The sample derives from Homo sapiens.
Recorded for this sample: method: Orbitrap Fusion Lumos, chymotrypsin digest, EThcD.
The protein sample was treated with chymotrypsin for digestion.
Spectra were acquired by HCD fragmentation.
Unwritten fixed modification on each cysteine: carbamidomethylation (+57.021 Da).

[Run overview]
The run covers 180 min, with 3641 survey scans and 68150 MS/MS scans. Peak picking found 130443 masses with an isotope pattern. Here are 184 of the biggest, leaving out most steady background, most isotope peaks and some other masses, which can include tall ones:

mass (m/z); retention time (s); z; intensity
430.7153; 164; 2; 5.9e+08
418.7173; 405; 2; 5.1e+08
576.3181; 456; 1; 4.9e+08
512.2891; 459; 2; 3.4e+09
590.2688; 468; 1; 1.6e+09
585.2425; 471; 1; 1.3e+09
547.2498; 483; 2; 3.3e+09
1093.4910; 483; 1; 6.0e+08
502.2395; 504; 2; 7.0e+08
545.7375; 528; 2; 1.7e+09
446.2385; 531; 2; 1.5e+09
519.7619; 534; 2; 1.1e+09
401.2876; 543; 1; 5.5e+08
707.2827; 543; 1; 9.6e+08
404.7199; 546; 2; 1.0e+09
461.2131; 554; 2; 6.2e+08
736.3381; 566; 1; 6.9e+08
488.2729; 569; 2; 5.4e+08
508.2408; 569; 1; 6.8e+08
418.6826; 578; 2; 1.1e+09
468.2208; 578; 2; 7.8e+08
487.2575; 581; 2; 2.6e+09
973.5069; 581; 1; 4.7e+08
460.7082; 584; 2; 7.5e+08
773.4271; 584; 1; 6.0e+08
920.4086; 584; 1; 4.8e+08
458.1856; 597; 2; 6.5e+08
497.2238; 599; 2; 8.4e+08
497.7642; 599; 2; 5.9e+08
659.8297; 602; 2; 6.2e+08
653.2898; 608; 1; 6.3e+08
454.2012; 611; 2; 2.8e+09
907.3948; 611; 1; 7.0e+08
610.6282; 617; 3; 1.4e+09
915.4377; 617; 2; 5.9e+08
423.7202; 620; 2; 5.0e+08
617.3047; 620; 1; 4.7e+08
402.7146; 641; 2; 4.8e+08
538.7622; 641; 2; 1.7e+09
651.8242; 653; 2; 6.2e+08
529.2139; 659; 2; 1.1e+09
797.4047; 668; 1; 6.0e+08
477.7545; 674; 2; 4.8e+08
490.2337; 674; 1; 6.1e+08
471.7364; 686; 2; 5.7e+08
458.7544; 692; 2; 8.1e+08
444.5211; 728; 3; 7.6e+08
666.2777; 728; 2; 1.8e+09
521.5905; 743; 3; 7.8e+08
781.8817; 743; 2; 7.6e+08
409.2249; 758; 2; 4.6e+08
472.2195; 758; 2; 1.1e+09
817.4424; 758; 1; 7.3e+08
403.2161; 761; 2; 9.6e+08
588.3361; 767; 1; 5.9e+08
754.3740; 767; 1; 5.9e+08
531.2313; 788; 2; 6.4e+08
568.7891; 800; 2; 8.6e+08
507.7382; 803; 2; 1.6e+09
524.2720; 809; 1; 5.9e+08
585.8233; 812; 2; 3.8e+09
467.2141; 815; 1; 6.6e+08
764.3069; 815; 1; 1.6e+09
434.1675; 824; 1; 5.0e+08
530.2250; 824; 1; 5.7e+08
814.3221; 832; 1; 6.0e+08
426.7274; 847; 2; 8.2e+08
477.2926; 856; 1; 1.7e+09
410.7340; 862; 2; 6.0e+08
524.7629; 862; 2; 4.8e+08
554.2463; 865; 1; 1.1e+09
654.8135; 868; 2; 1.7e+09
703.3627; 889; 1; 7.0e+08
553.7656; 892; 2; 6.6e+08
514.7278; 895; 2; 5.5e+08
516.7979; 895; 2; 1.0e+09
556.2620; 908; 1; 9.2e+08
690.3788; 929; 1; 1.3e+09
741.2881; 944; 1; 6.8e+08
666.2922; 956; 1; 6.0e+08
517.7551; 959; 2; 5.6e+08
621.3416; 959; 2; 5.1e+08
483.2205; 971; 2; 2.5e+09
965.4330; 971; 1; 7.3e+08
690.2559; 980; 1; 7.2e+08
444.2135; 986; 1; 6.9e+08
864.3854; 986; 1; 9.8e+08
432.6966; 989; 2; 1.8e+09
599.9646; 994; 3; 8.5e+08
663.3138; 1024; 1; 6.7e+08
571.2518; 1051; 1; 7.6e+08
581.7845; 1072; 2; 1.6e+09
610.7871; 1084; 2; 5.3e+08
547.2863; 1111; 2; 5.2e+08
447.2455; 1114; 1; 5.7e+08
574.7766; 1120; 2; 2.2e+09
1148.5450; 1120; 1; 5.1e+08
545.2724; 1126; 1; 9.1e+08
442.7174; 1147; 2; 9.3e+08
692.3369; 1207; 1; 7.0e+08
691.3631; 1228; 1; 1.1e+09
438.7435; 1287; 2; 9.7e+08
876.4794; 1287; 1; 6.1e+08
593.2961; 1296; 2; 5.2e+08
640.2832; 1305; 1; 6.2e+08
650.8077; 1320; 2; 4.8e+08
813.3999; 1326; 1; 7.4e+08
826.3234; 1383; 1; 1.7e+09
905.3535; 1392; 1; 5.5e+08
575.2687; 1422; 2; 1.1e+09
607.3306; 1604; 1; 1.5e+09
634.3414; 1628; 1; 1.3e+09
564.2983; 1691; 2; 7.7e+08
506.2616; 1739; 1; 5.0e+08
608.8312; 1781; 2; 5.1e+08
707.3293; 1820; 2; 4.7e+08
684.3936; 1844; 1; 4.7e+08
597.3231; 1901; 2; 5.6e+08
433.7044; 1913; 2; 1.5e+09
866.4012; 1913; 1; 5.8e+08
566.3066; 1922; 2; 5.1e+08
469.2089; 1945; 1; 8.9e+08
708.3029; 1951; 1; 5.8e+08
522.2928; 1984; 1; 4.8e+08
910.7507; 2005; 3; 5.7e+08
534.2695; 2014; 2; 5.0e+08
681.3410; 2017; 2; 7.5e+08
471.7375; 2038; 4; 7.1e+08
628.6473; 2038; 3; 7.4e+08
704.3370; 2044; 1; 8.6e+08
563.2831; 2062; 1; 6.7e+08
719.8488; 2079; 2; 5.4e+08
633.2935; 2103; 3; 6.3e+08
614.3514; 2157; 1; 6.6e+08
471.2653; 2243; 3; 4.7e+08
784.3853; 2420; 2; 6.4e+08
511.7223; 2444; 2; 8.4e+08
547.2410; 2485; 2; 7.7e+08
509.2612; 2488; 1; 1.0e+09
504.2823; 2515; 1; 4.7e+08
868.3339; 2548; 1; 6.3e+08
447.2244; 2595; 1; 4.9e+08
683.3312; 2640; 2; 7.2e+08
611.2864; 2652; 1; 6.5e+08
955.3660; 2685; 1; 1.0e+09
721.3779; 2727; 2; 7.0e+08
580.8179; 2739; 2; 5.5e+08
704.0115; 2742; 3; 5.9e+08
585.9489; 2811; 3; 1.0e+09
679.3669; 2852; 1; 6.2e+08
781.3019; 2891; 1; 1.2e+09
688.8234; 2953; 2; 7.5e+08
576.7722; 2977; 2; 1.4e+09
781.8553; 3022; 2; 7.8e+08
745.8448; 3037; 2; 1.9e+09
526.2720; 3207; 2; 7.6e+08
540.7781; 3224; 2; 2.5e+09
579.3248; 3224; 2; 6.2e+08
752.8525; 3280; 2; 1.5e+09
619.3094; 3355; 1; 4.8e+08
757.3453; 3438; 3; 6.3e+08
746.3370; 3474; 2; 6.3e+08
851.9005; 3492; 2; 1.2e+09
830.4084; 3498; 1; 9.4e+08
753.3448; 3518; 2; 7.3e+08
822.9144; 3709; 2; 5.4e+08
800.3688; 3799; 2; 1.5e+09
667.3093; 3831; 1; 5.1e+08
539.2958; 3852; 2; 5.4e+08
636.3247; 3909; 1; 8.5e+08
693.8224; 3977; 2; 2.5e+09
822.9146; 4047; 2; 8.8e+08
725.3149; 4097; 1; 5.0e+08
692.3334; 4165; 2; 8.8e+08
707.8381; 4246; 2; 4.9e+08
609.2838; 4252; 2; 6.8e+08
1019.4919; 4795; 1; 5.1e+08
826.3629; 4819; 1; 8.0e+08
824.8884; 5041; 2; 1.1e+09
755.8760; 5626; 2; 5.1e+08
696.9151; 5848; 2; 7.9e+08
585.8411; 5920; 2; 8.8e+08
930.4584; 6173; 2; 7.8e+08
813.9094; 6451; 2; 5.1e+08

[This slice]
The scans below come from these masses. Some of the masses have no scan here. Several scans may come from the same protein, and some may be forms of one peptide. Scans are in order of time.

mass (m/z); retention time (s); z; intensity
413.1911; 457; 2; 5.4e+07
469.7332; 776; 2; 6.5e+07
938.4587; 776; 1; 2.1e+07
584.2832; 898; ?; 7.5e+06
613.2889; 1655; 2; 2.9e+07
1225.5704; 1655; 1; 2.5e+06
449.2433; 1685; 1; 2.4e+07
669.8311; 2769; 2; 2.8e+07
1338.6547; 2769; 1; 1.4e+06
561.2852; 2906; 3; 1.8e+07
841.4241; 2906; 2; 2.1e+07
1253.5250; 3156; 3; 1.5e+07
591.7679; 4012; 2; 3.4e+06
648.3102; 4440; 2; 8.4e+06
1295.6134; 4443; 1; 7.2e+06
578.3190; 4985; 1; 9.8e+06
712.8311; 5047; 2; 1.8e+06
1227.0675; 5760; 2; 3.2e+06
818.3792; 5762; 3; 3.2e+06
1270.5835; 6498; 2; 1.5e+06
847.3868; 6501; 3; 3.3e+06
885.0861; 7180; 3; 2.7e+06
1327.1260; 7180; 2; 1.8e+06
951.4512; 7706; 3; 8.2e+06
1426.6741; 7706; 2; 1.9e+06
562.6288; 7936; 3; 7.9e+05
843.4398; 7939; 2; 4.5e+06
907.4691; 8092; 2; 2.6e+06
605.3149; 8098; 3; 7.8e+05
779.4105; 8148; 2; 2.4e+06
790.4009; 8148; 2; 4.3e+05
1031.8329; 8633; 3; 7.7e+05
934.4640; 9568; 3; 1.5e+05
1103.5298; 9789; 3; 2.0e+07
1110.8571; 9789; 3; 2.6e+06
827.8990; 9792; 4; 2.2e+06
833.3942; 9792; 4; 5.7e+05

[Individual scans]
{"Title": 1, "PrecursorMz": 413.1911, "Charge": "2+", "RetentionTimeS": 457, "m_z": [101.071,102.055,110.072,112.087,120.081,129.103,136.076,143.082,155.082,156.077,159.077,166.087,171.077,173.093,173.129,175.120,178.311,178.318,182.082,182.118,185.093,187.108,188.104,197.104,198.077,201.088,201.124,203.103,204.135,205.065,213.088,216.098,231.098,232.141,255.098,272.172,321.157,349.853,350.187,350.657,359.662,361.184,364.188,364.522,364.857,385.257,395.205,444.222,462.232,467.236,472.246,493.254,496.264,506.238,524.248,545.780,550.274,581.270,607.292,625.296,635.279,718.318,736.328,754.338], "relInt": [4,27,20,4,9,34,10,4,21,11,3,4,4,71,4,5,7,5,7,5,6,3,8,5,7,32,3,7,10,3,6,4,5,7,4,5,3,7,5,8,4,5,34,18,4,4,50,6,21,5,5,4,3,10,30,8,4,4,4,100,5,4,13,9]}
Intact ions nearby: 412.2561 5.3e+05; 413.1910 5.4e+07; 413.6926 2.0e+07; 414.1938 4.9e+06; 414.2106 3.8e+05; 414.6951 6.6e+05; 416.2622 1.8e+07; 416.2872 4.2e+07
Rank 1: AETEGRY
Probability correct: 95%
Fragment ions: immonium E 102.055; immonium R-NH3 112.087; immonium Y 136.076; a2 173.093; y1 182.082; b2 201.088; internal-ET-CO 203.103; internal-ET-H2O 213.088; internal-ET 231.098; y2-NH3 321.157; y3 395.205; internal-TEGR 444.222; y4-H2O 506.238; y4 524.248; y5 625.296; y6-H2O 736.328; y6 754.338

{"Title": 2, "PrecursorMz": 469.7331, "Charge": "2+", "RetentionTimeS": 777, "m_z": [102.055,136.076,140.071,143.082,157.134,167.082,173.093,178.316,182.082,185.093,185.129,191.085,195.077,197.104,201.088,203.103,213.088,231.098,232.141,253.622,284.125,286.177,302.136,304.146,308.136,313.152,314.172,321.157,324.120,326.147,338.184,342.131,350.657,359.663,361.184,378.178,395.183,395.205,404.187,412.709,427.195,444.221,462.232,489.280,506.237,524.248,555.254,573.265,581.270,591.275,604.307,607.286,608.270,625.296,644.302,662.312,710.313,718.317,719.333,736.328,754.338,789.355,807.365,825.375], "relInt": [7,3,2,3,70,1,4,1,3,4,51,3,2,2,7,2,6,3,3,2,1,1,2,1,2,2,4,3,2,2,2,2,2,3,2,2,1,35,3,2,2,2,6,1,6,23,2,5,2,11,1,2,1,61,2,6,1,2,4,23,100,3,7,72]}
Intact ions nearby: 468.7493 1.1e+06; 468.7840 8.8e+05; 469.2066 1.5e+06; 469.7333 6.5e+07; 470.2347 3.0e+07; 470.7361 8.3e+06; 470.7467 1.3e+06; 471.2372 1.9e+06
Compared with scan 1, the neutral mass is about 113.08 Da heavier. The peaks in common include scan 1's y1, y3, y4, y5 and y6. Moved by the same mass: that scan's b2 to 314.172 (b3 here).
Rank 1: LAETEGRY
Probability correct: 99%
Fragment ions: immonium E 102.055; immonium Y 136.076; a2 157.134; internal-AE-CO 173.093; y1 182.082; b2 185.129; internal-AE 201.088; internal-ET-CO 203.103; internal-ET-H2O 213.088; internal-ET 231.098; y4-H2O 2+ 253.622; internal-AET-H2O 284.125; a3 286.177; internal-AET 302.136; y5-H2O 2+ 304.146; y5 2+ 313.152; b3 314.172; y2-NH3 321.157; y2 338.184; y3-NH3 378.178; y3 395.205; y7-H2O 2+ 404.187; internal-TEGR 444.221; y4-H2O 506.237; y4 524.248; y5-H2O 607.286; y5-NH3 608.270; y5 625.296; y6-H2O 736.328; y6 754.338; y7-H2O 807.365; y7 825.375

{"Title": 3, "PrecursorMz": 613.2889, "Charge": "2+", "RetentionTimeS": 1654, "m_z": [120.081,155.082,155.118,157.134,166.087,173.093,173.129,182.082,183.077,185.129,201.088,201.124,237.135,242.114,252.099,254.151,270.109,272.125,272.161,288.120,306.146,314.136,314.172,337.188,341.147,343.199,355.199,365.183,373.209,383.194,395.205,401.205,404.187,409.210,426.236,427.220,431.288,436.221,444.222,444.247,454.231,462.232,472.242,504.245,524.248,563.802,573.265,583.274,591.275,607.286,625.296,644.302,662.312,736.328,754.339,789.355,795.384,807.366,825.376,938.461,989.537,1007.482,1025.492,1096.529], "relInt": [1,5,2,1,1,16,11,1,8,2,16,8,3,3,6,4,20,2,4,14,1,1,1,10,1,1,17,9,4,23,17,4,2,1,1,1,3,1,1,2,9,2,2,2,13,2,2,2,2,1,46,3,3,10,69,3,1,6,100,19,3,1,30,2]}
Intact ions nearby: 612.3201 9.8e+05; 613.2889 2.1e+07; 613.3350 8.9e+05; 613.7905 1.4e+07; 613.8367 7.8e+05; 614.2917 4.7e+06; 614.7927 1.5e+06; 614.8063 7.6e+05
Relative to scan 2, this peptide measures about 287.11 Da heavier. Shared peaks include scan 2's y1, y3, y4, y5, y6 and y7. Moved by the same mass: scan 2's b2 to 472.242 (b5 here).
Rank 1: EASLAETEGRY
Probability correct: 99%
Fragment ions: internal-LA-CO 157.134; a2 173.093; internal-SL-CO 173.129; y1 182.082; b2-H2O 183.077; internal-LA 185.129; b2 201.088; internal-SL 201.124; internal-ASL-H2O 254.151; b3-H2O 270.109; internal-ASL 272.161; b3 288.120; internal-LAE 314.172; internal-ASLA 343.199; a4 373.209; b4-H2O 383.194; y3 395.205; b4 401.205; y7-H2O 2+ 404.187; internal-TEGR 444.222; a5 444.247; b5-H2O 454.231; b5 472.242; y9-H2O 2+ 504.245; y4 524.248; b6-H2O 583.274; y5-H2O 607.286; y5 625.296; y6-H2O 736.328; y6 754.339; y7-H2O 807.366; y7 825.376; y8 938.461; y9-H2O 1007.482; y9 1025.492; y10 1096.529

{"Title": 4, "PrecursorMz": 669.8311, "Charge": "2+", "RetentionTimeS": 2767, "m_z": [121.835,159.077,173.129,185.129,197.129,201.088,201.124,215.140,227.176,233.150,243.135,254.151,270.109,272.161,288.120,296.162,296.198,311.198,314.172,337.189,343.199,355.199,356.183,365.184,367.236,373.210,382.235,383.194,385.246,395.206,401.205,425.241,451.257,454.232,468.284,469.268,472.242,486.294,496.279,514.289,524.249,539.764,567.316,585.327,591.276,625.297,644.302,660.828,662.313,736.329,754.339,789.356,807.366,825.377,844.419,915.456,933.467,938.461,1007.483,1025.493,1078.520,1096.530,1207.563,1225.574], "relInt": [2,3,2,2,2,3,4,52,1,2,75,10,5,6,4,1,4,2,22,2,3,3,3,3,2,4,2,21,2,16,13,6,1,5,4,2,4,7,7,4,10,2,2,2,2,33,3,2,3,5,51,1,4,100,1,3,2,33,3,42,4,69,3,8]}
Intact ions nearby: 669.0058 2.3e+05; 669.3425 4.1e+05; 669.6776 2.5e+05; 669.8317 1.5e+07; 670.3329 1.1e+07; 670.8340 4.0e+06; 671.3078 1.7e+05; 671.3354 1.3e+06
Relative to scan 3, this peptide measures about 113.08 Da heavier. The peaks in common include scan 3's y3, y4, y5, y6, y7, y8, y9 and y10. Moved by the same mass: that scan's b2 to 314.172 (b3 here), b3 to 401.205 (b4 here), b4 to 514.289 (b5 here), b5 to 585.327 (b6 here).
Rank 1: LEASLAETEGRY
Probability correct: 99%
Fragment ions: internal-AS 159.077; internal-SL-CO 173.129; internal-LA 185.129; internal-EA 201.088; internal-SL 201.124; a2 215.140; b2 243.135; internal-ASL-H2O 254.151; internal-EAS-H2O 270.109; internal-ASL 272.161; internal-EAS 288.120; b3-H2O 296.162; b3 314.172; internal-ASLA 343.199; a4 373.210; b4-H2O 383.194; y3 395.206; b4 401.205; a5 486.294; b5-H2O 496.279; b5 514.289; y4 524.249; y10-H2O 2+ 539.764; b6-H2O 567.316; b6 585.327; y5 625.297; p-H2O 2+ 660.828; y6-H2O 736.329; y6 754.339; y7-H2O 807.366; y7 825.377; y8 938.461; y9-H2O 1007.483; y9 1025.493; y10-H2O 1078.520; y10 1096.530; y11-H2O 1207.563; y11 1225.574

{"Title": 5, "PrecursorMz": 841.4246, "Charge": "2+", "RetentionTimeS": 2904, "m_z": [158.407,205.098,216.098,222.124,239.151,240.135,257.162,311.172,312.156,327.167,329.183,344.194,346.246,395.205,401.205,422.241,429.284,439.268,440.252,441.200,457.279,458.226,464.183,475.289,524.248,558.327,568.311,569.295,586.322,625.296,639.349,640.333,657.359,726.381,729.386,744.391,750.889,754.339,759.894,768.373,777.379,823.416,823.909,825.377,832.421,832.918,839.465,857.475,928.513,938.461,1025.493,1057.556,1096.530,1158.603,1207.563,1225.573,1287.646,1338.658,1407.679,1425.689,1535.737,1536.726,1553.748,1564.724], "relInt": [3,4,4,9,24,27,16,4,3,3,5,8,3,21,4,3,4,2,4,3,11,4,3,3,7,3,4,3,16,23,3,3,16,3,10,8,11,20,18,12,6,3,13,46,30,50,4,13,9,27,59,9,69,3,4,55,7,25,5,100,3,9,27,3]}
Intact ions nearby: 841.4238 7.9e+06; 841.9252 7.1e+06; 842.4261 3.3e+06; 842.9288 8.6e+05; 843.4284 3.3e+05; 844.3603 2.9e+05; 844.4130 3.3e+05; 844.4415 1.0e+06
Compared with scan 4, the neutral mass is about 343.19 Da heavier. The peaks in common include scan 4's y4, y5, y6, y7, y8, y9, y10 and y11. Shifted by that mass: scan 4's b2 to 586.322 (b5 here), b3 to 657.359 (b6 here), b4 to 744.391 (b7 here), b5 to 857.475 (b8 here), b6 to 928.513 (b9 here).
Rank 1: KQSLEASLAETEGRY
Probability correct: 99%
Fragment ions: internal-QS 216.098; b2-H2O 239.151; b2-NH3 240.135; b2 257.162; internal-QSL-H2O 311.172; b3-NH3 327.167; internal-QSL 329.183; b3 344.194; y3 395.205; internal-SLEA 401.205; a4 429.284; b4-H2O 439.268; b4-NH3 440.252; b4 457.279; internal-QSLE 458.226; y4 524.248; a5 558.327; b5-H2O 568.311; b5-NH3 569.295; b5 586.322; y5 625.296; b6-H2O 639.349; b6-NH3 640.333; b6 657.359; b7-H2O 726.381; b7 744.391; b14 2+ 750.889; y6 754.339; y14-H2O 2+ 768.373; y14 2+ 777.379; y7 825.377; p-H2O 2+ 832.421; p-NH3 2+ 832.918; b8-H2O 839.465; b8 857.475; b9 928.513; y8 938.461; y9 1025.493; b10 1057.556; y10 1096.530; b11 1158.603; y11-H2O 1207.563; y11 1225.573; b12 1287.646; y12 1338.658; y13-H2O 1407.679; y13 1425.689; y14-H2O 1535.737; y14-NH3 1536.726; y14 1553.748

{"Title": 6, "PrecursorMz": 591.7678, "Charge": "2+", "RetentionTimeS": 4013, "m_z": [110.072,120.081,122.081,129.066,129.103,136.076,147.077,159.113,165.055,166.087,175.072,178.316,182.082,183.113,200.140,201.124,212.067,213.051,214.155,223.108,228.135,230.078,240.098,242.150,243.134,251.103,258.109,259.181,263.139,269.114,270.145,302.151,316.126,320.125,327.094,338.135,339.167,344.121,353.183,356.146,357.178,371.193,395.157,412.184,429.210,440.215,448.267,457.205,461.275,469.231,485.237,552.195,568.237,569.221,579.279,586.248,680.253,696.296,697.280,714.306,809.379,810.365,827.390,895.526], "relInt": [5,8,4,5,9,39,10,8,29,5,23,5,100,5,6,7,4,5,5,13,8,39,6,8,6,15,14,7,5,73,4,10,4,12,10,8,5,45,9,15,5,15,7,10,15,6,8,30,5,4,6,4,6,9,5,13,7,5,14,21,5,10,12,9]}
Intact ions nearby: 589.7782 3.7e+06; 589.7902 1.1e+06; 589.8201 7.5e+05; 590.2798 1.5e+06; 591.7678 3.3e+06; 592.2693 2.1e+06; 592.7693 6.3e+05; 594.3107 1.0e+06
Rank 1: DNNIEQISSY
Probability correct: 99%
Fragment ions: immonium Y 136.076; internal-SS-CO 147.077; internal-SS 175.072; y1 182.082; internal-IS-H2O 183.113; internal-NI-CO 200.140; internal-IS 201.124; b2-H2O 212.067; b2-NH3 213.051; internal-QI-CO 214.155; internal-NI 228.135; b2 230.078; internal-EQ-H2O 240.098; internal-QI 242.150; internal-IE 243.134; y2-H2O 251.103; internal-EQ 258.109; y2 269.114; a3 316.126; b3-NH3 327.094; y3-H2O 338.135; internal-NIE-H2O 339.167; b3 344.121; internal-IEQ-H2O 353.183; y3 356.146; internal-NIE 357.178; internal-IEQ 371.193; a4 429.210; b4 457.205; y4 469.231; internal-NIEQ 485.237; b5-H2O 568.237; b5-NH3 569.221; y5-H2O 579.279; b5 586.248; b6-H2O 696.296; b6-NH3 697.280; b6 714.306; b7-H2O 809.379; b7-NH3 810.365; b7 827.390

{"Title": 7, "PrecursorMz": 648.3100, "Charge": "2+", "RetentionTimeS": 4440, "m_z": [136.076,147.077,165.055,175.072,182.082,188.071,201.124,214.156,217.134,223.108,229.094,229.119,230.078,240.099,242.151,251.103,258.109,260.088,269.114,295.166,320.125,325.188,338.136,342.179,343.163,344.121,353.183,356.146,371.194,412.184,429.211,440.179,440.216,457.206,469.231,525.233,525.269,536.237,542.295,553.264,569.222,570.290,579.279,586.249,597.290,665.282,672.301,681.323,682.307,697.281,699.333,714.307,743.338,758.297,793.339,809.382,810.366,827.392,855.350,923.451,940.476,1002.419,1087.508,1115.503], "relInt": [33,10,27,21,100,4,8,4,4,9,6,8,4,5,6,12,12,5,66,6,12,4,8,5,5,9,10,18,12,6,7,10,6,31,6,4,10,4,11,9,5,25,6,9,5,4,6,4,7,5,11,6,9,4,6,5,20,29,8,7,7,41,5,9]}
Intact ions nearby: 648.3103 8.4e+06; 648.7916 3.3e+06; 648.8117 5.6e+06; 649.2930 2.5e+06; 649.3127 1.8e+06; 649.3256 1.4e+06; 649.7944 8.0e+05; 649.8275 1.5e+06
Relative to scan 6, this peptide measures about 113.08 Da heavier. The peaks in common include scan 6's y1, y2, y3 and y4. Shifted by that mass: that scan's b2 to 343.163 (b3 here), b3 to 457.206 (b4 here), b4 to 570.290 (b5 here), b5 to 699.333 (b6 here), b6 to 827.392 (b7 here).
Rank 1: IDNNIEQISSY
Probability correct: 99%
Fragment ions: immonium Y 136.076; internal-SS-CO 147.077; internal-SS 175.072; y1 182.082; a2 201.124; internal-QI-CO 214.156; internal-NN 229.094; b2 229.119; internal-DN 230.078; internal-EQ-H2O 240.099; internal-QI 242.151; y2-H2O 251.103; internal-EQ 258.109; y2 269.114; y3-H2O 338.136; internal-NNI 342.179; b3 343.163; internal-DNN 344.121; internal-IEQ-H2O 353.183; y3 356.146; internal-IEQ 371.194; a4 429.211; b4-NH3 440.179; b4 457.206; y4 469.231; a5 542.295; b5-NH3 553.264; b5 570.290; y5-H2O 579.279; y5 597.290; b6-H2O 681.323; b6-NH3 682.307; b6 699.333; b7-H2O 809.382; b7-NH3 810.366; b7 827.392; b8-NH3 923.451; b8 940.476

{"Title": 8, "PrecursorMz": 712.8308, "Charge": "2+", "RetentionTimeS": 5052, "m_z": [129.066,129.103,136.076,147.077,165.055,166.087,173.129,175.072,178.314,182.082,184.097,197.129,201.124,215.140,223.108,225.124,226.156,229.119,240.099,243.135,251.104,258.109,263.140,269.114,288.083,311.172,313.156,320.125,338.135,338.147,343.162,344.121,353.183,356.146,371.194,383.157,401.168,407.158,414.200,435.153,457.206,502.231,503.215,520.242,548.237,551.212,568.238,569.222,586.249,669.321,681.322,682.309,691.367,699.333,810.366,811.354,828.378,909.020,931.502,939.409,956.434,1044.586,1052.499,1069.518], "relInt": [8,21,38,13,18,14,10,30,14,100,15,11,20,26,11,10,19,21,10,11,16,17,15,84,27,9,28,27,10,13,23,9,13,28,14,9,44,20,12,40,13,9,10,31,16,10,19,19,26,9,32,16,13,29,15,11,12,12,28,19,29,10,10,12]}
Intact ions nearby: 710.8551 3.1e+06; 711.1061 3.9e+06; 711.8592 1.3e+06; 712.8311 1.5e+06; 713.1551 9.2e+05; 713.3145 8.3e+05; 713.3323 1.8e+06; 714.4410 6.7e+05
Against scan 7, the neutral mass is about 129.04 Da heavier. Recurring here: that scan's y1, y2 and y3. Moved by the same mass: that scan's b4 to 586.249 (b5 here), b5 to 699.333 (b6 here), b6 to 828.378 (b7 here), b7 to 956.434 (b8 here), b8 to 1069.518 (b9 here).
Rank 1: EIDNNIEQISSY
Probability correct: 99%
Fragment ions: immonium Y 136.076; internal-SS-CO 147.077; internal-IS-CO 173.129; internal-SS 175.072; y1 182.082; internal-IS 201.124; a2 215.140; b2-H2O 225.124; internal-ID 229.119; internal-EQ-H2O 240.099; b2 243.135; y2-H2O 251.104; internal-EQ 258.109; y2 269.114; y3-H2O 338.135; internal-IDN 343.162; internal-DNN 344.121; internal-IEQ-H2O 353.183; y3 356.146; internal-IEQ 371.194; internal-IDNN 457.206; b5-H2O 568.238; b5-NH3 569.222; b5 586.249; b6-H2O 681.322; b6-NH3 682.309; b6 699.333; b7-H2O 810.366; b7-NH3 811.354; b7 828.378; b8-NH3 939.409; b8 956.434; b9-NH3 1052.499; b9 1069.518

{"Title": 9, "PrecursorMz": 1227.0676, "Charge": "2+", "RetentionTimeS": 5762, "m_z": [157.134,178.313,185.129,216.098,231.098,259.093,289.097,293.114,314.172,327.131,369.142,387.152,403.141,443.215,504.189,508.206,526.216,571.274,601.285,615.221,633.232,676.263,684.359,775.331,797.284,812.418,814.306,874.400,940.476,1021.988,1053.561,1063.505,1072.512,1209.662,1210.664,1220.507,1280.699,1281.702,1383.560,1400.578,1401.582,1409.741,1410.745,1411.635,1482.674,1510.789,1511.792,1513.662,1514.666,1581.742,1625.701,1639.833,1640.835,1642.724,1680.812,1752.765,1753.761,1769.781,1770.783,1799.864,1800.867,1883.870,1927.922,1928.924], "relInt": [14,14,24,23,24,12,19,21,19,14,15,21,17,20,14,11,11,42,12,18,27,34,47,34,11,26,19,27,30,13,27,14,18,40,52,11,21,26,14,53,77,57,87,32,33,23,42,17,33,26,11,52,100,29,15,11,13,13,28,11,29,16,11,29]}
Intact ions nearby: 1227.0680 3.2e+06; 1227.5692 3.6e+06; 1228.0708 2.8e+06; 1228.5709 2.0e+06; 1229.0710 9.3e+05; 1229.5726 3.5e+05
Rank 1: ALEEQLQQIRAETECQNTEY
Probability correct: 99%
Fragment ions: a2 157.134; b2 185.129; y2-H2O 293.114; b3 314.172; internal-EEQ-H2O 369.142; internal-EEQ 387.152; internal-CQN 403.141; b4 443.215; internal-CQNT 504.189; y4-H2O 508.206; y4 526.216; b5 571.274; b6 684.359; y6-NH3 797.284; b7 812.418; y6 814.306; b8 940.476; b9 1053.561; b18-NH3 2+ 1063.505; b10 1209.662; b10 M+1 1210.664; b11 1280.699; b11 M+1 1281.702; y11-NH3 1383.560; y11 1400.578; y11 M+1 1401.582; b12 1409.741; b12 M+1 1410.745; b13 1510.789; y12 1513.662; b14 1639.833; b14 M+1 1640.835; y14-NH3 1752.765; y14-NH3 M+1 1753.761; y14 1769.781; b15 1799.864; b16 1927.922

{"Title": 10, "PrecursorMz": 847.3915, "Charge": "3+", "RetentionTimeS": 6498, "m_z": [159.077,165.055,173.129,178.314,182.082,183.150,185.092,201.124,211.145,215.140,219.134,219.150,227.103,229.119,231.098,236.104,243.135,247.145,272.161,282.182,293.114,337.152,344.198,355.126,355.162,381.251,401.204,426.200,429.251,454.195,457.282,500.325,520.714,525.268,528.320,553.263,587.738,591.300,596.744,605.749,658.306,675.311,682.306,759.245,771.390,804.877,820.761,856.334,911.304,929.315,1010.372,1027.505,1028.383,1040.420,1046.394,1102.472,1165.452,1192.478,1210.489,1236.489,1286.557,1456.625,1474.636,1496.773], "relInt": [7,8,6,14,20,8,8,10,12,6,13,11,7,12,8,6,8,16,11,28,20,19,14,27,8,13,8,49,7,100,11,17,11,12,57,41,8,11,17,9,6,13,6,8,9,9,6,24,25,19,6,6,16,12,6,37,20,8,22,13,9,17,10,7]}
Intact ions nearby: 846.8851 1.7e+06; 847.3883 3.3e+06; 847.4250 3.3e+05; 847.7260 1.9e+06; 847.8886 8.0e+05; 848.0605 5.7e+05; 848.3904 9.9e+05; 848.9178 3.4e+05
Compared with scan 9, the neutral mass is about 87.03 Da heavier. Moved by the same mass: that scan's b2 to 272.161 (b3 here), b3 to 401.204 (b4 here), b5 to 658.306 (b6 here), b6 to 771.390 (b7 here), b8 to 1027.505 (b9 here).
Rank 1: SALEEQLQQIRAETECQNTEY
Probability correct: 90%
Fragment ions: b2 159.077; y1 182.082; b3 272.161; y2-H2O 293.114; b4 401.204; b6 658.306; b7 771.390; b9 1027.505; b13 1496.773

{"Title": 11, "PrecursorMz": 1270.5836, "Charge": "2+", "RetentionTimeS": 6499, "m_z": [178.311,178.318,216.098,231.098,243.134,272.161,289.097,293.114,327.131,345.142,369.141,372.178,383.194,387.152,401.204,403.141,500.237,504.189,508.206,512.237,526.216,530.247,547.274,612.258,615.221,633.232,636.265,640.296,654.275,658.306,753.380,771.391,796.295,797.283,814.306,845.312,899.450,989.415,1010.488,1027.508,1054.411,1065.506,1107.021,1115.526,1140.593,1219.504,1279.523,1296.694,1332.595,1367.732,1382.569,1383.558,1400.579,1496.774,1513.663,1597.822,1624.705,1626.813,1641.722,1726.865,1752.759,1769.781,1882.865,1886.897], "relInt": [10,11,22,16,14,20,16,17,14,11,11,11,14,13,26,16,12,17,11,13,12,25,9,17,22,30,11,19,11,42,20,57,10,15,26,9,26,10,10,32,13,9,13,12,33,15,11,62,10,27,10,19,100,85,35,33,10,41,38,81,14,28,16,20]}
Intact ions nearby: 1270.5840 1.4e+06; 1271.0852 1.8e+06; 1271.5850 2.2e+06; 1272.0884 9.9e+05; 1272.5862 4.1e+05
The same neutral mass as scan 10, at another charge and at about the same time. The peaks in common include scan 10's b3, b4, b6, b7, b9 and b13.
Rank 1: SALEEQLQQIRAETECQNTEY
Probability correct: 99%
Fragment ions: internal-NT 216.098; internal-ET 231.098; internal-LE 243.134; b3 272.161; internal-CQ 289.097; y2-H2O 293.114; internal-NTE-H2O 327.131; internal-NTE 345.142; internal-EEQ-H2O 369.141; internal-LEE 372.178; b4-H2O 383.194; internal-EEQ 387.152; b4 401.204; internal-CQN 403.141; internal-LEEQ 500.237; internal-CQNT 504.189; y4-H2O 508.206; b5-H2O 512.237; y4 526.216; b5 530.247; y5-H2O 636.265; b6-H2O 640.296; y5 654.275; b6 658.306; b7-H2O 753.380; b7 771.391; y6-H2O 796.295; y6-NH3 797.283; y6 814.306; b8 899.450; b9-NH3 1010.488; b9 1027.508; b19-NH3 2+ 1107.021; b19 2+ 1115.526; b10 1140.593; b11 1296.694; b12 1367.732; y11-H2O 1382.569; y11-NH3 1383.558; y11 1400.579; b13 1496.774; y12 1513.663; b14 1597.822; y13-NH3 1624.705; y13 1641.722; b15 1726.865; y14-NH3 1752.759; y14 1769.781; y15 1882.865; b16 1886.897

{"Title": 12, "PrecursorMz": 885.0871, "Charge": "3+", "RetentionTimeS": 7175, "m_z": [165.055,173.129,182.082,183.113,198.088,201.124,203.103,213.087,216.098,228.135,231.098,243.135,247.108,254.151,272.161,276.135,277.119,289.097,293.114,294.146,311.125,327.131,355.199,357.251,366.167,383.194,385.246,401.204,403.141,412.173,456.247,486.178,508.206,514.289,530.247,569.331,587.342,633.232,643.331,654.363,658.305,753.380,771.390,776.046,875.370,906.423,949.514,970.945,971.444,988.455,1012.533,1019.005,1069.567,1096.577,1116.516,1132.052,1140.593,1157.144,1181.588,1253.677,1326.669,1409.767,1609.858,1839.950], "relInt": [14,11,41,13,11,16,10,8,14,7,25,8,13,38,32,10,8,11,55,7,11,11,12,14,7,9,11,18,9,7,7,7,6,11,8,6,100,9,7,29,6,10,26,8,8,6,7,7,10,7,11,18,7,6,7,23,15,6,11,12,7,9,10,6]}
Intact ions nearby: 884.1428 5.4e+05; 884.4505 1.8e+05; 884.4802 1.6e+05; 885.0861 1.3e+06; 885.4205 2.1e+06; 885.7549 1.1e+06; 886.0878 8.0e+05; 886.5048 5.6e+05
Compared with scan 10, the neutral mass is about 113.09 Da heavier. Shared peaks include that scan's y1. Moved by the same mass: scan 10's b2 to 272.161 (b3 here), b3 to 385.246 (b4 here), b4 to 514.289 (b5 here), b6 to 771.390 (b7 here), b9 to 1140.593 (b10 here).
Rank 1: ISALEEQLQQIRAETECQNTEY
Probability correct: 99%
Fragment ions: a2 173.129; y1 182.082; b2-H2O 183.113; internal-NT-H2O 198.088; b2 201.124; internal-ET-CO 203.103; internal-ET-H2O 213.087; internal-NT 216.098; internal-ET 231.098; internal-LE 243.135; b3-H2O 254.151; b3 272.161; internal-CQ 289.097; y2-H2O 293.114; y2 311.125; a4 357.251; b4 385.246; internal-SALE 401.204; internal-CQN 403.141; y3 412.173; y4-H2O 508.206; b5 514.289; b6 643.331; b7-H2O 753.380; b7 771.390; b9 1012.533; b10 1140.593; b11 1253.677; b12 1409.767; b14 1609.858; b16 1839.950

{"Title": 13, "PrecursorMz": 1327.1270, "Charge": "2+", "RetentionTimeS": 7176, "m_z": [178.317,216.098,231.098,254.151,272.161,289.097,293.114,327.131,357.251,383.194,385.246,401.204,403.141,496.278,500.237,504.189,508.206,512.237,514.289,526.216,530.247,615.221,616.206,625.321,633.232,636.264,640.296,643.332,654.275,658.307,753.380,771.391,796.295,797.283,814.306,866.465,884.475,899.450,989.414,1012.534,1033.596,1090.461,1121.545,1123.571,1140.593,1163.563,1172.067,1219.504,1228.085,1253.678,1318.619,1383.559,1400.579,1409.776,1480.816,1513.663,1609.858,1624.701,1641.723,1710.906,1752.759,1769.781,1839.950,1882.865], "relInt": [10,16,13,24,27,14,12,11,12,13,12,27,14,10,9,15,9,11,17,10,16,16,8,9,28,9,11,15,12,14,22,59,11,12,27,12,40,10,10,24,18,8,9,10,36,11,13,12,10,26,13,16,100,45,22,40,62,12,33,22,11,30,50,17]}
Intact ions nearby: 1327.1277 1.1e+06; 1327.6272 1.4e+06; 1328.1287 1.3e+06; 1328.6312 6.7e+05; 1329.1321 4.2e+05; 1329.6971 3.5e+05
The same neutral mass as scan 12, at another charge and at about the same time. Shared peaks include scan 12's b6, b7, b9, b10, b11, b12, b14 and b16.
Rank 1: ISALEEQLQQIRAETECQNTEY
Probability correct: 99%
Fragment ions: internal-NT 216.098; internal-ET 231.098; b3-H2O 254.151; b3 272.161; internal-CQ 289.097; y2-H2O 293.114; a4 357.251; b4 385.246; internal-SALE 401.204; internal-CQN 403.141; b5-H2O 496.278; internal-LEEQ 500.237; internal-CQNT 504.189; y4-H2O 508.206; b5 514.289; y4 526.216; b6-H2O 625.321; y5-H2O 636.264; b6 643.332; y5 654.275; b7-H2O 753.380; b7 771.391; y6-H2O 796.295; y6-NH3 797.283; y6 814.306; b8-H2O 866.465; b8 884.475; b9 1012.534; b19 2+ 1121.545; b10-NH3 1123.571; b10 1140.593; b20-NH3 2+ 1163.563; b20 2+ 1172.067; b21-NH3 2+ 1228.085; b11 1253.678; p-NH3 2+ 1318.619; y11-NH3 1383.559; y11 1400.579; b12 1409.776; b13 1480.816; y12 1513.663; b14 1609.858; y13-NH3 1624.701; y13 1641.723; b15 1710.906; y14-NH3 1752.759; y14 1769.781; b16 1839.950; y15 1882.865

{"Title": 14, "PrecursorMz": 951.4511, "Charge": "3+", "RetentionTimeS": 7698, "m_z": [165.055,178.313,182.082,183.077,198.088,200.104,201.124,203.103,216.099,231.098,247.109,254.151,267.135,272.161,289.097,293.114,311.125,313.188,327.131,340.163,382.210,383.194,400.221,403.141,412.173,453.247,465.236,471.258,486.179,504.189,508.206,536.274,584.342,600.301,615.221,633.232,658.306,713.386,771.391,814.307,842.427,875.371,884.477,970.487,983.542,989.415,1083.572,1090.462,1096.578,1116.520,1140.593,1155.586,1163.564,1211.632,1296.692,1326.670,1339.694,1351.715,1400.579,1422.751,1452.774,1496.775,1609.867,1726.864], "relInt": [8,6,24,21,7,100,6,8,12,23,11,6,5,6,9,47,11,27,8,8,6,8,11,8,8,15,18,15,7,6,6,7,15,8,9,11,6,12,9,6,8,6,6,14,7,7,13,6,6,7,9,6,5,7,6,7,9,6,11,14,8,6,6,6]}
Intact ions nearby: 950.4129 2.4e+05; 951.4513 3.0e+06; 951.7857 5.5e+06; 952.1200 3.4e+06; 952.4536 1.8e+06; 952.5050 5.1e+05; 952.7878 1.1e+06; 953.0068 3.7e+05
Against scan 12, this peptide measures about 199.09 Da heavier. The peaks in common include scan 12's y1, y2 and y3. Shifted by that mass: that scan's b2 to 400.221 (b4 here), b3 to 471.258 (b5 here), b4 to 584.342 (b6 here), b5 to 713.386 (b7 here), b6 to 842.427 (b8 here).
Rank 1: AQISALEEQLQQIRAETECQNTEY
Probability correct: 99%
Fragment ions: y1 182.082; b2-NH3 183.077; internal-NT-H2O 198.088; b2 200.104; internal-IS 201.124; internal-ET-CO 203.103; internal-NT 216.099; internal-ET 231.098; internal-ISA-H2O 254.151; internal-ISA 272.161; internal-CQ 289.097; y2-H2O 293.114; y2 311.125; b3 313.188; b4-H2O 382.210; b4-NH3 383.194; b4 400.221; internal-CQN 403.141; y3 412.173; b5-H2O 453.247; b5 471.258; internal-CQNT 504.189; y4-H2O 508.206; b6 584.342; b7 713.386; y6 814.307; b8 842.427; b9 970.487; b10 1083.572; b11 1211.632; b12 1339.694; y11 1400.579; b13 1452.774

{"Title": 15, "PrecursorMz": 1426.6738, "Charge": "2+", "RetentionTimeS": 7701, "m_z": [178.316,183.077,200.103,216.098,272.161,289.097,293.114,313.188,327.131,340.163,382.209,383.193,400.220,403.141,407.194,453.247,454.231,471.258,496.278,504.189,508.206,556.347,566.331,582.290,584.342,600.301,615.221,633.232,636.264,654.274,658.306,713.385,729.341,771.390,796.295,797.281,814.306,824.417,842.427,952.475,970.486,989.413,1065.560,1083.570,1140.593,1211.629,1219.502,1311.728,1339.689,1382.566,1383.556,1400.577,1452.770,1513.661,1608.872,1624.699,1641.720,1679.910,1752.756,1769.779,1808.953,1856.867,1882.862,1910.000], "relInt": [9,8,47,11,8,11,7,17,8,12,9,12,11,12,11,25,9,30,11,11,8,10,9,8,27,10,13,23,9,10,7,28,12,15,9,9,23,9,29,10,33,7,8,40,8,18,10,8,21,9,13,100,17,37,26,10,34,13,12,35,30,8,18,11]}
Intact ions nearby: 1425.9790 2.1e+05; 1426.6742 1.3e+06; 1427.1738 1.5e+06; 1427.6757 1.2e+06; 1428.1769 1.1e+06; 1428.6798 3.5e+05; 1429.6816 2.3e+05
Same neutral mass as scan 14, in a different charge state and at about the same time. Recurring here: scan 14's b8, b9, b10, b11, b12, b13, y6 and y11.
Rank 1: AQISALEEQLQQIRAETECQNTEY
Probability correct: 99%
Fragment ions: b2-NH3 183.077; b2 200.103; internal-NT 216.098; internal-ISA 272.161; internal-CQ 289.097; y2-H2O 293.114; b3 313.188; b4-H2O 382.209; b4-NH3 383.193; b4 400.220; internal-CQN 403.141; b5-H2O 453.247; b5-NH3 454.231; b5 471.258; internal-CQNT 504.189; y4-H2O 508.206; a6 556.347; b6-H2O 566.331; b6 584.342; y5-H2O 636.264; y5 654.274; b7 713.385; y6-H2O 796.295; y6-NH3 797.281; y6 814.306; b8-H2O 824.417; b8 842.427; b9-H2O 952.475; b9 970.486; b10-H2O 1065.560; b10 1083.570; b11 1211.629; b12 1339.689; y11-H2O 1382.566; y11-NH3 1383.556; y11 1400.577; b13 1452.770; y12 1513.661; b14 1608.872; y13-NH3 1624.699; y13 1641.720; b15 1679.910; y14-NH3 1752.756; y14 1769.779; b16 1808.953; y15 1882.862; b17 1910.000

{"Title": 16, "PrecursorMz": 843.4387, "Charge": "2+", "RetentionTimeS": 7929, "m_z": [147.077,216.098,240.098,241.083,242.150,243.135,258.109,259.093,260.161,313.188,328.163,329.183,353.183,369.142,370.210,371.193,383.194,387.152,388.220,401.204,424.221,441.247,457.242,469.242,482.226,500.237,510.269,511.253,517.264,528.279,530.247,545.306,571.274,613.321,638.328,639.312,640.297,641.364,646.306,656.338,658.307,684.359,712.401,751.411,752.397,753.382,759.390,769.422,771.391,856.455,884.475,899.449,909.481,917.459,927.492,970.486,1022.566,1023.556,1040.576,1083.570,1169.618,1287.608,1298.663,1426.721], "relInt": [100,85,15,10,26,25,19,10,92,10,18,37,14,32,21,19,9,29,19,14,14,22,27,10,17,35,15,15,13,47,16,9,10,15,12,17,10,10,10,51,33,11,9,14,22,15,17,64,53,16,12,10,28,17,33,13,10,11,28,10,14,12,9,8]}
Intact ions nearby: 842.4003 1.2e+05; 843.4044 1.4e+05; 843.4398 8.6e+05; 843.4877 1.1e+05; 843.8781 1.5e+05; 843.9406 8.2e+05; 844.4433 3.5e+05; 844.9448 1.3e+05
Rank 1: SQIQAQISALEEQLQ
Probability correct: 99%
Fragment ions: y1 147.077; b2 216.098; internal-EQ-H2O 240.098; internal-EE-H2O 241.083; y2-H2O 242.150; y2-NH3 243.135; internal-EQ 258.109; internal-EE 259.093; y2 260.161; internal-IQA 313.188; internal-QAQ 328.163; b3 329.183; internal-EEQ-H2O 369.142; y3-H2O 370.210; y3-NH3 371.193; internal-EEQ 387.152; y3 388.220; internal-SALE 401.204; internal-QIQA 441.247; b4 457.242; y4-NH3 500.237; b5-H2O 510.269; b5-NH3 511.253; y4 517.264; b5 528.279; b6-H2O 638.328; b6-NH3 639.312; y5 646.306; b6 656.338; b7-H2O 751.411; b7-NH3 752.397; y6 759.390; b7 769.422; b8 856.455; y8-H2O 899.449; b9-H2O 909.481; y8 917.459; b9 927.492; b10-H2O 1022.566; b10-NH3 1023.556; b10 1040.576; b11 1169.618; b12 1298.663; b13 1426.721

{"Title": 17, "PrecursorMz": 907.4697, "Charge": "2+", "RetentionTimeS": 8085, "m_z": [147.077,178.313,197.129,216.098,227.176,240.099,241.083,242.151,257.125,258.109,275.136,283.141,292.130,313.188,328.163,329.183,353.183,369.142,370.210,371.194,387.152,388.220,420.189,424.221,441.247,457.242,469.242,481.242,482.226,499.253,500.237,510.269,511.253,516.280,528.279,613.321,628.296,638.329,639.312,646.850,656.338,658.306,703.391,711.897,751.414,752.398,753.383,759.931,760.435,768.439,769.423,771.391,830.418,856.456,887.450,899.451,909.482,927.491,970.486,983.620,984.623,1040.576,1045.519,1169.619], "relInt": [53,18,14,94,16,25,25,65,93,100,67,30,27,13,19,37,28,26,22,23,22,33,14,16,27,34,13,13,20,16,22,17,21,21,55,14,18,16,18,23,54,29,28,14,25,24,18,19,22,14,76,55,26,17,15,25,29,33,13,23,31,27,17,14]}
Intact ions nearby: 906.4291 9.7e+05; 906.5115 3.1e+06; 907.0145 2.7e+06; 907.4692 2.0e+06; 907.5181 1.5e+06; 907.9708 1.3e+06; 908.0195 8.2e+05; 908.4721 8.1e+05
Relative to scan 16, this peptide measures about 128.06 Da heavier. Recurring here: scan 16's b5, b6, b7, b8, b9, b10, b11 and y1. Shifted by that mass: scan 16's y2 to 388.220 (y3 here), y3 to 516.280 (y4 here), y6 to 887.450 (y7 here), y8 to 1045.519 (y9 here).
Rank 1: SQIQAQISALEEQLQQ
Probability correct: 99%
Fragment ions: y1 147.077; b2 216.098; internal-QI 242.151; y2-H2O 257.125; y2-NH3 258.109; y2 275.136; internal-IQA 313.188; internal-QAQ 328.163; b3 329.183; internal-EEQ-H2O 369.142; y3-H2O 370.210; y3-NH3 371.194; internal-EEQ 387.152; y3 388.220; internal-QIQA 441.247; b4 457.242; y4-NH3 499.253; internal-LEEQ 500.237; b5-H2O 510.269; b5-NH3 511.253; y4 516.280; b5 528.279; y5-NH3 628.296; b6-H2O 638.329; b6-NH3 639.312; b6 656.338; b7-H2O 751.414; b7-NH3 752.398; b7 769.423; b8 856.456; y7 887.450; b9-H2O 909.482; b9 927.491; b10 1040.576; y9 1045.519; b11 1169.619

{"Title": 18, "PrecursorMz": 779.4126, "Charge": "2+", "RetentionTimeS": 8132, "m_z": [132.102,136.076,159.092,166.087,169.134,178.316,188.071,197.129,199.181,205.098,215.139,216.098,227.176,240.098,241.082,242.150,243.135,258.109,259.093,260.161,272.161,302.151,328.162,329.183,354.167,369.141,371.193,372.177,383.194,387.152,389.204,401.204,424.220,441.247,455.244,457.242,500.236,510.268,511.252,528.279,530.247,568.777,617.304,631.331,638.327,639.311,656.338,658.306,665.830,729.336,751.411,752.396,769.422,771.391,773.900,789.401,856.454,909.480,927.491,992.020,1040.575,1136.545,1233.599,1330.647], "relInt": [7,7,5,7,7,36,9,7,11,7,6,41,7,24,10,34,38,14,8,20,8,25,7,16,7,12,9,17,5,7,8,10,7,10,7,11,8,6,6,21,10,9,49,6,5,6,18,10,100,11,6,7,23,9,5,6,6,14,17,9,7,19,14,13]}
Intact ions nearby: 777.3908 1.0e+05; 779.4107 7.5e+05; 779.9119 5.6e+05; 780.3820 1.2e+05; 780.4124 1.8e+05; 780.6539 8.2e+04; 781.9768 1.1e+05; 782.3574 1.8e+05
Against scan 16, the neutral mass is about 128.05 Da lighter. The peaks in common include that scan's b3, b4, b5, b6, b7, b8, b9 and b10. Moved by the same mass: scan 16's y3 to 260.161 (y2 here), y4 to 389.204 (y3 here), y6 to 631.331 (y5 here), y8 to 789.401 (y7 here).
Rank 1: SQIQAQISALEEQL
Probability correct: 99%
Fragment ions: y1 132.102; b2 216.098; y2-H2O 242.150; y2-NH3 243.135; y2 260.161; internal-ISA 272.161; internal-QAQ 328.162; b3 329.183; internal-EEQ-H2O 369.141; y3-H2O 371.193; y3-NH3 372.177; internal-EEQ 387.152; y3 389.204; internal-SALE 401.204; internal-QIQA 441.247; b4 457.242; y4-H2O 500.236; b5-H2O 510.268; b5-NH3 511.252; b5 528.279; y5 631.331; b6-H2O 638.327; b6-NH3 639.311; b6 656.338; b7-H2O 751.411; b7-NH3 752.396; b7 769.422; y7-H2O 771.391; y7 789.401; b8 856.454; b9-H2O 909.480; b9 927.491; b10 1040.575

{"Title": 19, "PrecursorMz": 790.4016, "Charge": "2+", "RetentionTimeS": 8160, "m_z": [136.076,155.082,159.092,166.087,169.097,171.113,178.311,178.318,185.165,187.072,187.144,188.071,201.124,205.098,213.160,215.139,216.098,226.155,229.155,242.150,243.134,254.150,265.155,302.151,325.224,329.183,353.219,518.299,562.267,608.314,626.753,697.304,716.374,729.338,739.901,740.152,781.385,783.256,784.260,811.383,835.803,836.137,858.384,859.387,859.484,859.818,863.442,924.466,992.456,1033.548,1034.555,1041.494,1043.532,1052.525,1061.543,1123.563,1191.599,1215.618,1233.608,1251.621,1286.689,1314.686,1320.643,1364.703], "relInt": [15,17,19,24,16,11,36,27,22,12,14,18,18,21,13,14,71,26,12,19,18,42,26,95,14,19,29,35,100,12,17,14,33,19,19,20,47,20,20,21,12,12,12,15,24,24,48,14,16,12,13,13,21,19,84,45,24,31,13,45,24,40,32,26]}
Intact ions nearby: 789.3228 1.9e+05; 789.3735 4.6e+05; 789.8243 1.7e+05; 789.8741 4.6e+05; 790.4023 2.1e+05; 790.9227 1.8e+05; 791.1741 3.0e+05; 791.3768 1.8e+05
Against scan 18, this peptide measures about 21.98 Da heavier. Recurring here: scan 18's b2 and b3. Shifted by that mass: scan 18's y7 to 811.383.
Rank 1: SQIQAQISALEEQL with a sodium ion in place of a proton (+21.982 Da) (unlocalised)
Probability correct: 90%
Fragment ions: b2 216.098; y2-H2O 242.150; y2-NH3 243.134; b3 329.183; y7 811.383; y8 924.466; y9 1052.525; y10 1123.563; b11 1191.599; y11-H2O 1233.608; y11 1251.621; b12 1320.643; y12 1364.703

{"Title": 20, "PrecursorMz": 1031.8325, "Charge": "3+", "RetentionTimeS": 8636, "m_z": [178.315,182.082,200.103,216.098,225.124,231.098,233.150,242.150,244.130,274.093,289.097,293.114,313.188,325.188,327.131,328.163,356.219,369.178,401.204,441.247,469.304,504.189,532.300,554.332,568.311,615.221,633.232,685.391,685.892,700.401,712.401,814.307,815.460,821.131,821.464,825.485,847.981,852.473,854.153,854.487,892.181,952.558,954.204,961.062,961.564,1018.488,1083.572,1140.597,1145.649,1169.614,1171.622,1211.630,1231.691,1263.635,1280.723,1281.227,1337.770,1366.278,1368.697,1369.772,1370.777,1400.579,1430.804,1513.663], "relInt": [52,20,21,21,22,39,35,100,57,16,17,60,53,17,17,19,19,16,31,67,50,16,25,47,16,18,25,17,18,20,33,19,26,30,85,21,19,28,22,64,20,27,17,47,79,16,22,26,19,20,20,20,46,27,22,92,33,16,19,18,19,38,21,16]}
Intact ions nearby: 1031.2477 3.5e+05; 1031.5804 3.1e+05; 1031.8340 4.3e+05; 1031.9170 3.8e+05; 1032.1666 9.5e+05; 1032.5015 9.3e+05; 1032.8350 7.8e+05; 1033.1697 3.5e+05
Against scan 15, the neutral mass is about 241.14 Da heavier. Recurring here: scan 15's y6, y11 and y12. Shifted by that mass: scan 15's b2 to 441.247 (b4 here), b3 to 554.332 (b5 here), b5 to 712.401 (b7 here), b6 to 825.485 (b8 here), b8 to 1083.572 (b10 here).
Rank 1: IQAQISALEEQLQQIRAETECQNTEY
Probability correct: 90%
Fragment ions: y1 182.082; b2-NH3 225.124; b2 242.150; y2-H2O 293.114; b3 313.188; internal-QAQ 328.163; internal-SALE 401.204; b4 441.247; internal-CQNT 504.189; b5 554.332; b7 712.401; y6 814.307; b8 825.485; b10 1083.572; b20 2+ 1140.597; b11 1211.630; y11 1400.579; y12 1513.663

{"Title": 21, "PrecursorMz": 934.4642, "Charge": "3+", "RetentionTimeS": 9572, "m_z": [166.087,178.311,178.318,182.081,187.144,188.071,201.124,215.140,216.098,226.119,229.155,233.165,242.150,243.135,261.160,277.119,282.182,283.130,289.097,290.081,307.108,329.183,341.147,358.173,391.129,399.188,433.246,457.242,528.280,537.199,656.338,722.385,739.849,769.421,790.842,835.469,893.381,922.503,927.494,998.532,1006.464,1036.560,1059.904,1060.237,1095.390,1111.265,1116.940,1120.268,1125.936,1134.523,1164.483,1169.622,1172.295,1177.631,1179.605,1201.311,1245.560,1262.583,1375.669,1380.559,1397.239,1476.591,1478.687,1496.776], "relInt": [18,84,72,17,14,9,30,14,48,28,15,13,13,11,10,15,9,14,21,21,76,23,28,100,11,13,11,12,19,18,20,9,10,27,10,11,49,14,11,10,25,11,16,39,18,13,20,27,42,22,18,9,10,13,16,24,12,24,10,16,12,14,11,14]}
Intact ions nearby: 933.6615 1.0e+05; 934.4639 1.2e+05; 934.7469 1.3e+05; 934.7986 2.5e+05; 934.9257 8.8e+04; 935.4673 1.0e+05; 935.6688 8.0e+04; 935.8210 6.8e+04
Relative to scan 17, the neutral mass is about 987.45 Da heavier. Shared peaks include scan 17's b2, b3, b4, b5, b6, b7, b9 and b11. Shifted by that mass: scan 17's y1 to 1134.523 (y9 here), y2 to 1262.583 (y10 here), y3 to 1375.669 (y11 here).
Rank 1: SQIQAQISALEEQLQQIRAETECQ
Probability correct: 99%
Fragment ions: b2 216.098; y2-H2O 289.097; y2-NH3 290.081; y2 307.108; b3 329.183; internal-TEC 391.129; b4 457.242; b5 528.280; y4 537.199; b6 656.338; b7 769.421; y7 893.381; b9 927.494; y8 1006.464; y9 1134.523; b11 1169.622; y10-NH3 1245.560; y10 1262.583; y11 1375.669

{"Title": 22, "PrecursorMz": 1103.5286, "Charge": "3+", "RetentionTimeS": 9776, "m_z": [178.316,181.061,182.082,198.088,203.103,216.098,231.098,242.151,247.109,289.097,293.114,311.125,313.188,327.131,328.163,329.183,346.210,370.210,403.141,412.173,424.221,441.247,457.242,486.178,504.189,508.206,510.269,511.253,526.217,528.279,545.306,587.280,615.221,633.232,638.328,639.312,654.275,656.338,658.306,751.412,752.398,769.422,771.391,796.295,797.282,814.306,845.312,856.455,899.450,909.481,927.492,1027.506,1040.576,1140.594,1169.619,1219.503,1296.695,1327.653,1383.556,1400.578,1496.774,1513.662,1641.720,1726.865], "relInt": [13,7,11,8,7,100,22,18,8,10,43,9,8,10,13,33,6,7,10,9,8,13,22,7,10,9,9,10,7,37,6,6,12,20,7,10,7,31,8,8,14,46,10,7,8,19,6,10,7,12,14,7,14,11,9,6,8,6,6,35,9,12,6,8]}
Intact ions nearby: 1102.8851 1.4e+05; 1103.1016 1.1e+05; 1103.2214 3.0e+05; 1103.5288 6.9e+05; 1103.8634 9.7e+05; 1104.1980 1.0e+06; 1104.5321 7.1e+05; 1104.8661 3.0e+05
Against scan 20, this peptide measures about 215.09 Da heavier. Shared peaks include that scan's y1, y6, y11 and y12. Shifted by that mass: scan 20's b2 to 457.242 (b4 here), b3 to 528.279 (b5 here), b4 to 656.338 (b6 here), b5 to 769.422 (b7 here), b7 to 927.492 (b9 here).
Rank 1: SQIQAQISALEEQLQQIRAETECQNTEY
Probability correct: 99%
Fragment ions: y1 182.082; b2-H2O 198.088; internal-ET-CO 203.103; b2 216.098; internal-ET 231.098; internal-QI 242.151; internal-CQ 289.097; y2-H2O 293.114; y2 311.125; internal-IQA 313.188; internal-QAQ 328.163; b3 329.183; internal-QIQ 370.210; internal-CQN 403.141; y3 412.173; internal-QIQA 441.247; b4 457.242; internal-CQNT 504.189; y4-H2O 508.206; b5-H2O 510.269; b5-NH3 511.253; y4 526.217; b5 528.279; b6-H2O 638.328; b6-NH3 639.312; y5 654.275; b6 656.338; b7-H2O 751.412; b7-NH3 752.398; b7 769.422; y6-H2O 796.295; y6-NH3 797.282; y6 814.306; b8 856.455; b9-H2O 909.481; b9 927.492; b10 1040.576; b11 1169.619; y11-NH3 1383.556; y11 1400.578; y12 1513.662; y13 1641.720

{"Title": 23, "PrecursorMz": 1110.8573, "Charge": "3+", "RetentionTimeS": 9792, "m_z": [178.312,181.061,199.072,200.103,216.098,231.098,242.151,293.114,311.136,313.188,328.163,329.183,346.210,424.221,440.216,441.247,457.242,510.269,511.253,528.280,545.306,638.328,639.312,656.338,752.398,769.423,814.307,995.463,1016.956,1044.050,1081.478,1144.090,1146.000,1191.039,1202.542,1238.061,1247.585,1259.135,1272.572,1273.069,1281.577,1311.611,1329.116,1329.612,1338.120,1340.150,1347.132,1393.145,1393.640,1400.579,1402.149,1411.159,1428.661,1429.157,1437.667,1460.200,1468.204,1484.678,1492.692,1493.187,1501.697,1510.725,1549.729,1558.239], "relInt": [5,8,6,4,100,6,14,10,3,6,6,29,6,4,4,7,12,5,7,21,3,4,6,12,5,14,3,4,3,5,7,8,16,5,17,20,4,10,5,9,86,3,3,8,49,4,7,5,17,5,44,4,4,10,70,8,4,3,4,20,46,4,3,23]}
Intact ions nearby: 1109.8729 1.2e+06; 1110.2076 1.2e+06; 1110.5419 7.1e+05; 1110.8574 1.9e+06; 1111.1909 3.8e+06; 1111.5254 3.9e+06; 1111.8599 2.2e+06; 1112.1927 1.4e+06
Against scan 22, this peptide measures about 21.99 Da heavier. The peaks in common include scan 22's b2, b3, b4, b5, b6, b7, y6 and y11.
Rank 1: SQIQAQISALEEQLQQIRAETECQNTEY with a sodium ion in place of a proton (+21.982 Da) (unlocalised)
Probability correct: 90%
Fragment ions: b2-NH3 199.072; internal-QA 200.103; b2 216.098; internal-ET 231.098; internal-QI 242.151; y2-H2O 293.114; internal-IQA 313.188; internal-QAQ 328.163; b3 329.183; b4-NH3 440.216; internal-QIQA 441.247; b4 457.242; b5-H2O 510.269; b5-NH3 511.253; b5 528.280; b6-H2O 638.328; b6-NH3 639.312; b6 656.338; b7-NH3 752.398; b7 769.423; y6 814.307; b18 2+ 1044.050; y17 2+ 1081.478; b20 2+ 1144.090; y18 2+ 1146.000; y19 2+ 1202.542; y20 2+ 1238.061; b22 2+ 1259.135; y21-H2O 2+ 1272.572; y21-NH3 2+ 1273.069; y21 2+ 1281.577; y22-H2O 2+ 1329.116; y22-NH3 2+ 1329.612; y22 2+ 1338.120; y23-H2O 2+ 1393.145; y23-NH3 2+ 1393.640; y11 1400.579; y23 2+ 1402.149; y24-H2O 2+ 1428.661; y24-NH3 2+ 1429.157; y24 2+ 1437.667; b25 2+ 1460.200; y25-H2O 2+ 1492.692; y25-NH3 2+ 1493.187; y25 2+ 1501.697; b26 2+ 1510.725; y26-NH3 2+ 1549.729; y26 2+ 1558.239

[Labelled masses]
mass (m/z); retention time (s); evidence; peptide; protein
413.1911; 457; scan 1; AETEGRY; KRT10 (or a close relative), a contaminant
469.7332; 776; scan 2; LAETEGRY; KRT10 (or a close relative), a contaminant
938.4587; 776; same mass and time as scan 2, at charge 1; LAETEGRY; KRT10 (or a close relative), a contaminant
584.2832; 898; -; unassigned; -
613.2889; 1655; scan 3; EASLAETEGRY; KRT10 (or a close relative), a contaminant
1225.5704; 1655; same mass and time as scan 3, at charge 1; EASLAETEGRY; KRT10 (or a close relative), a contaminant
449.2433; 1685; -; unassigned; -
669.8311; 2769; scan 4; LEASLAETEGRY; KRT10 (or a close relative), a contaminant
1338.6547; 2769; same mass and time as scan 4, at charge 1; LEASLAETEGRY; KRT10 (or a close relative), a contaminant
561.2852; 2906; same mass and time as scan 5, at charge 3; KQSLEASLAETEGRY; KRT10 (or a close relative), a contaminant
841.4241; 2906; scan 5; KQSLEASLAETEGRY; KRT10 (or a close relative), a contaminant
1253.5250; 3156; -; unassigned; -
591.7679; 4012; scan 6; DNNIEQISSY; KRT10 (or a close relative), a contaminant
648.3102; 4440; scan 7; IDNNIEQISSY; KRT10 (or a close relative), a contaminant
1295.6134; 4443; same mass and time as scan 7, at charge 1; IDNNIEQISSY; KRT10 (or a close relative), a contaminant
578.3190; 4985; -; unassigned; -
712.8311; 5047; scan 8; EIDNNIEQISSY; KRT10 (or a close relative), a contaminant
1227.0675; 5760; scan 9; ALEEQLQQIRAETECQNTEY; KRT10 (or a close relative), a contaminant
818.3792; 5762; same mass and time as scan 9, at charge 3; ALEEQLQQIRAETECQNTEY; KRT10 (or a close relative), a contaminant
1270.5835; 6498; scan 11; SALEEQLQQIRAETECQNTEY; KRT10 (or a close relative), a contaminant
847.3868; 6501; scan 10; SALEEQLQQIRAETECQNTEY; KRT10 (or a close relative), a contaminant
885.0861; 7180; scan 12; ISALEEQLQQIRAETECQNTEY; KRT10 (or a close relative), a contaminant
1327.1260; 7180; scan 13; ISALEEQLQQIRAETECQNTEY; KRT10 (or a close relative), a contaminant
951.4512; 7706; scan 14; AQISALEEQLQQIRAETECQNTEY; KRT10 (or a close relative), a contaminant
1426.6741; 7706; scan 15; AQISALEEQLQQIRAETECQNTEY; KRT10 (or a close relative), a contaminant
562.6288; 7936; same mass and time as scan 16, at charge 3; SQIQAQISALEEQLQ; KRT10 (or a close relative), a contaminant
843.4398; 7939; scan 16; SQIQAQISALEEQLQ; KRT10 (or a close relative), a contaminant
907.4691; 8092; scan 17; SQIQAQISALEEQLQQ; KRT10 (or a close relative), a contaminant
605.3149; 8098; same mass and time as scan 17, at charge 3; SQIQAQISALEEQLQQ; KRT10 (or a close relative), a contaminant
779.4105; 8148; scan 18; SQIQAQISALEEQL; KRT10 (or a close relative), a contaminant
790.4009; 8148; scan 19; SQIQAQISALEEQL, carrying a sodium ion in place of a proton (+21.982 Da) at an undetermined site; KRT10 (or a close relative), a contaminant
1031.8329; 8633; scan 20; IQAQISALEEQLQQIRAETECQNTEY; KRT10 (or a close relative), a contaminant
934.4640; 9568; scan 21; SQIQAQISALEEQLQQIRAETECQ; KRT10 (or a close relative), a contaminant
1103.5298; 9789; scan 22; SQIQAQISALEEQLQQIRAETECQNTEY; KRT10 (or a close relative), a contaminant
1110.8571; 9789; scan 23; SQIQAQISALEEQLQQIRAETECQNTEY and a sodium ion in place of a proton (+21.982 Da), position not fixed by the fragments; KRT10 (or a close relative), a contaminant
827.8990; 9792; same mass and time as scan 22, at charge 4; SQIQAQISALEEQLQQIRAETECQNTEY; KRT10 (or a close relative), a contaminant
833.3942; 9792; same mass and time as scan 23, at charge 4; SQIQAQISALEEQLQQIRAETECQNTEY + a sodium ion in place of a proton (+21.982 Da) (site open); KRT10 (or a close relative), a contaminant

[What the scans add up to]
- Scans 1, 2, 3, 4, 5, 6, 7, 8, 9, 10, 11, 12, 13, 14, 15, 16, 17, 18, 19, 20, 21, 22 and 23: 18 peptides of Keratin, type I cytoskeletal 10 (KRT10, P13645), a common contaminant. These scans cover residues 350-361, 386-400 and 405-432 of its 584 residues.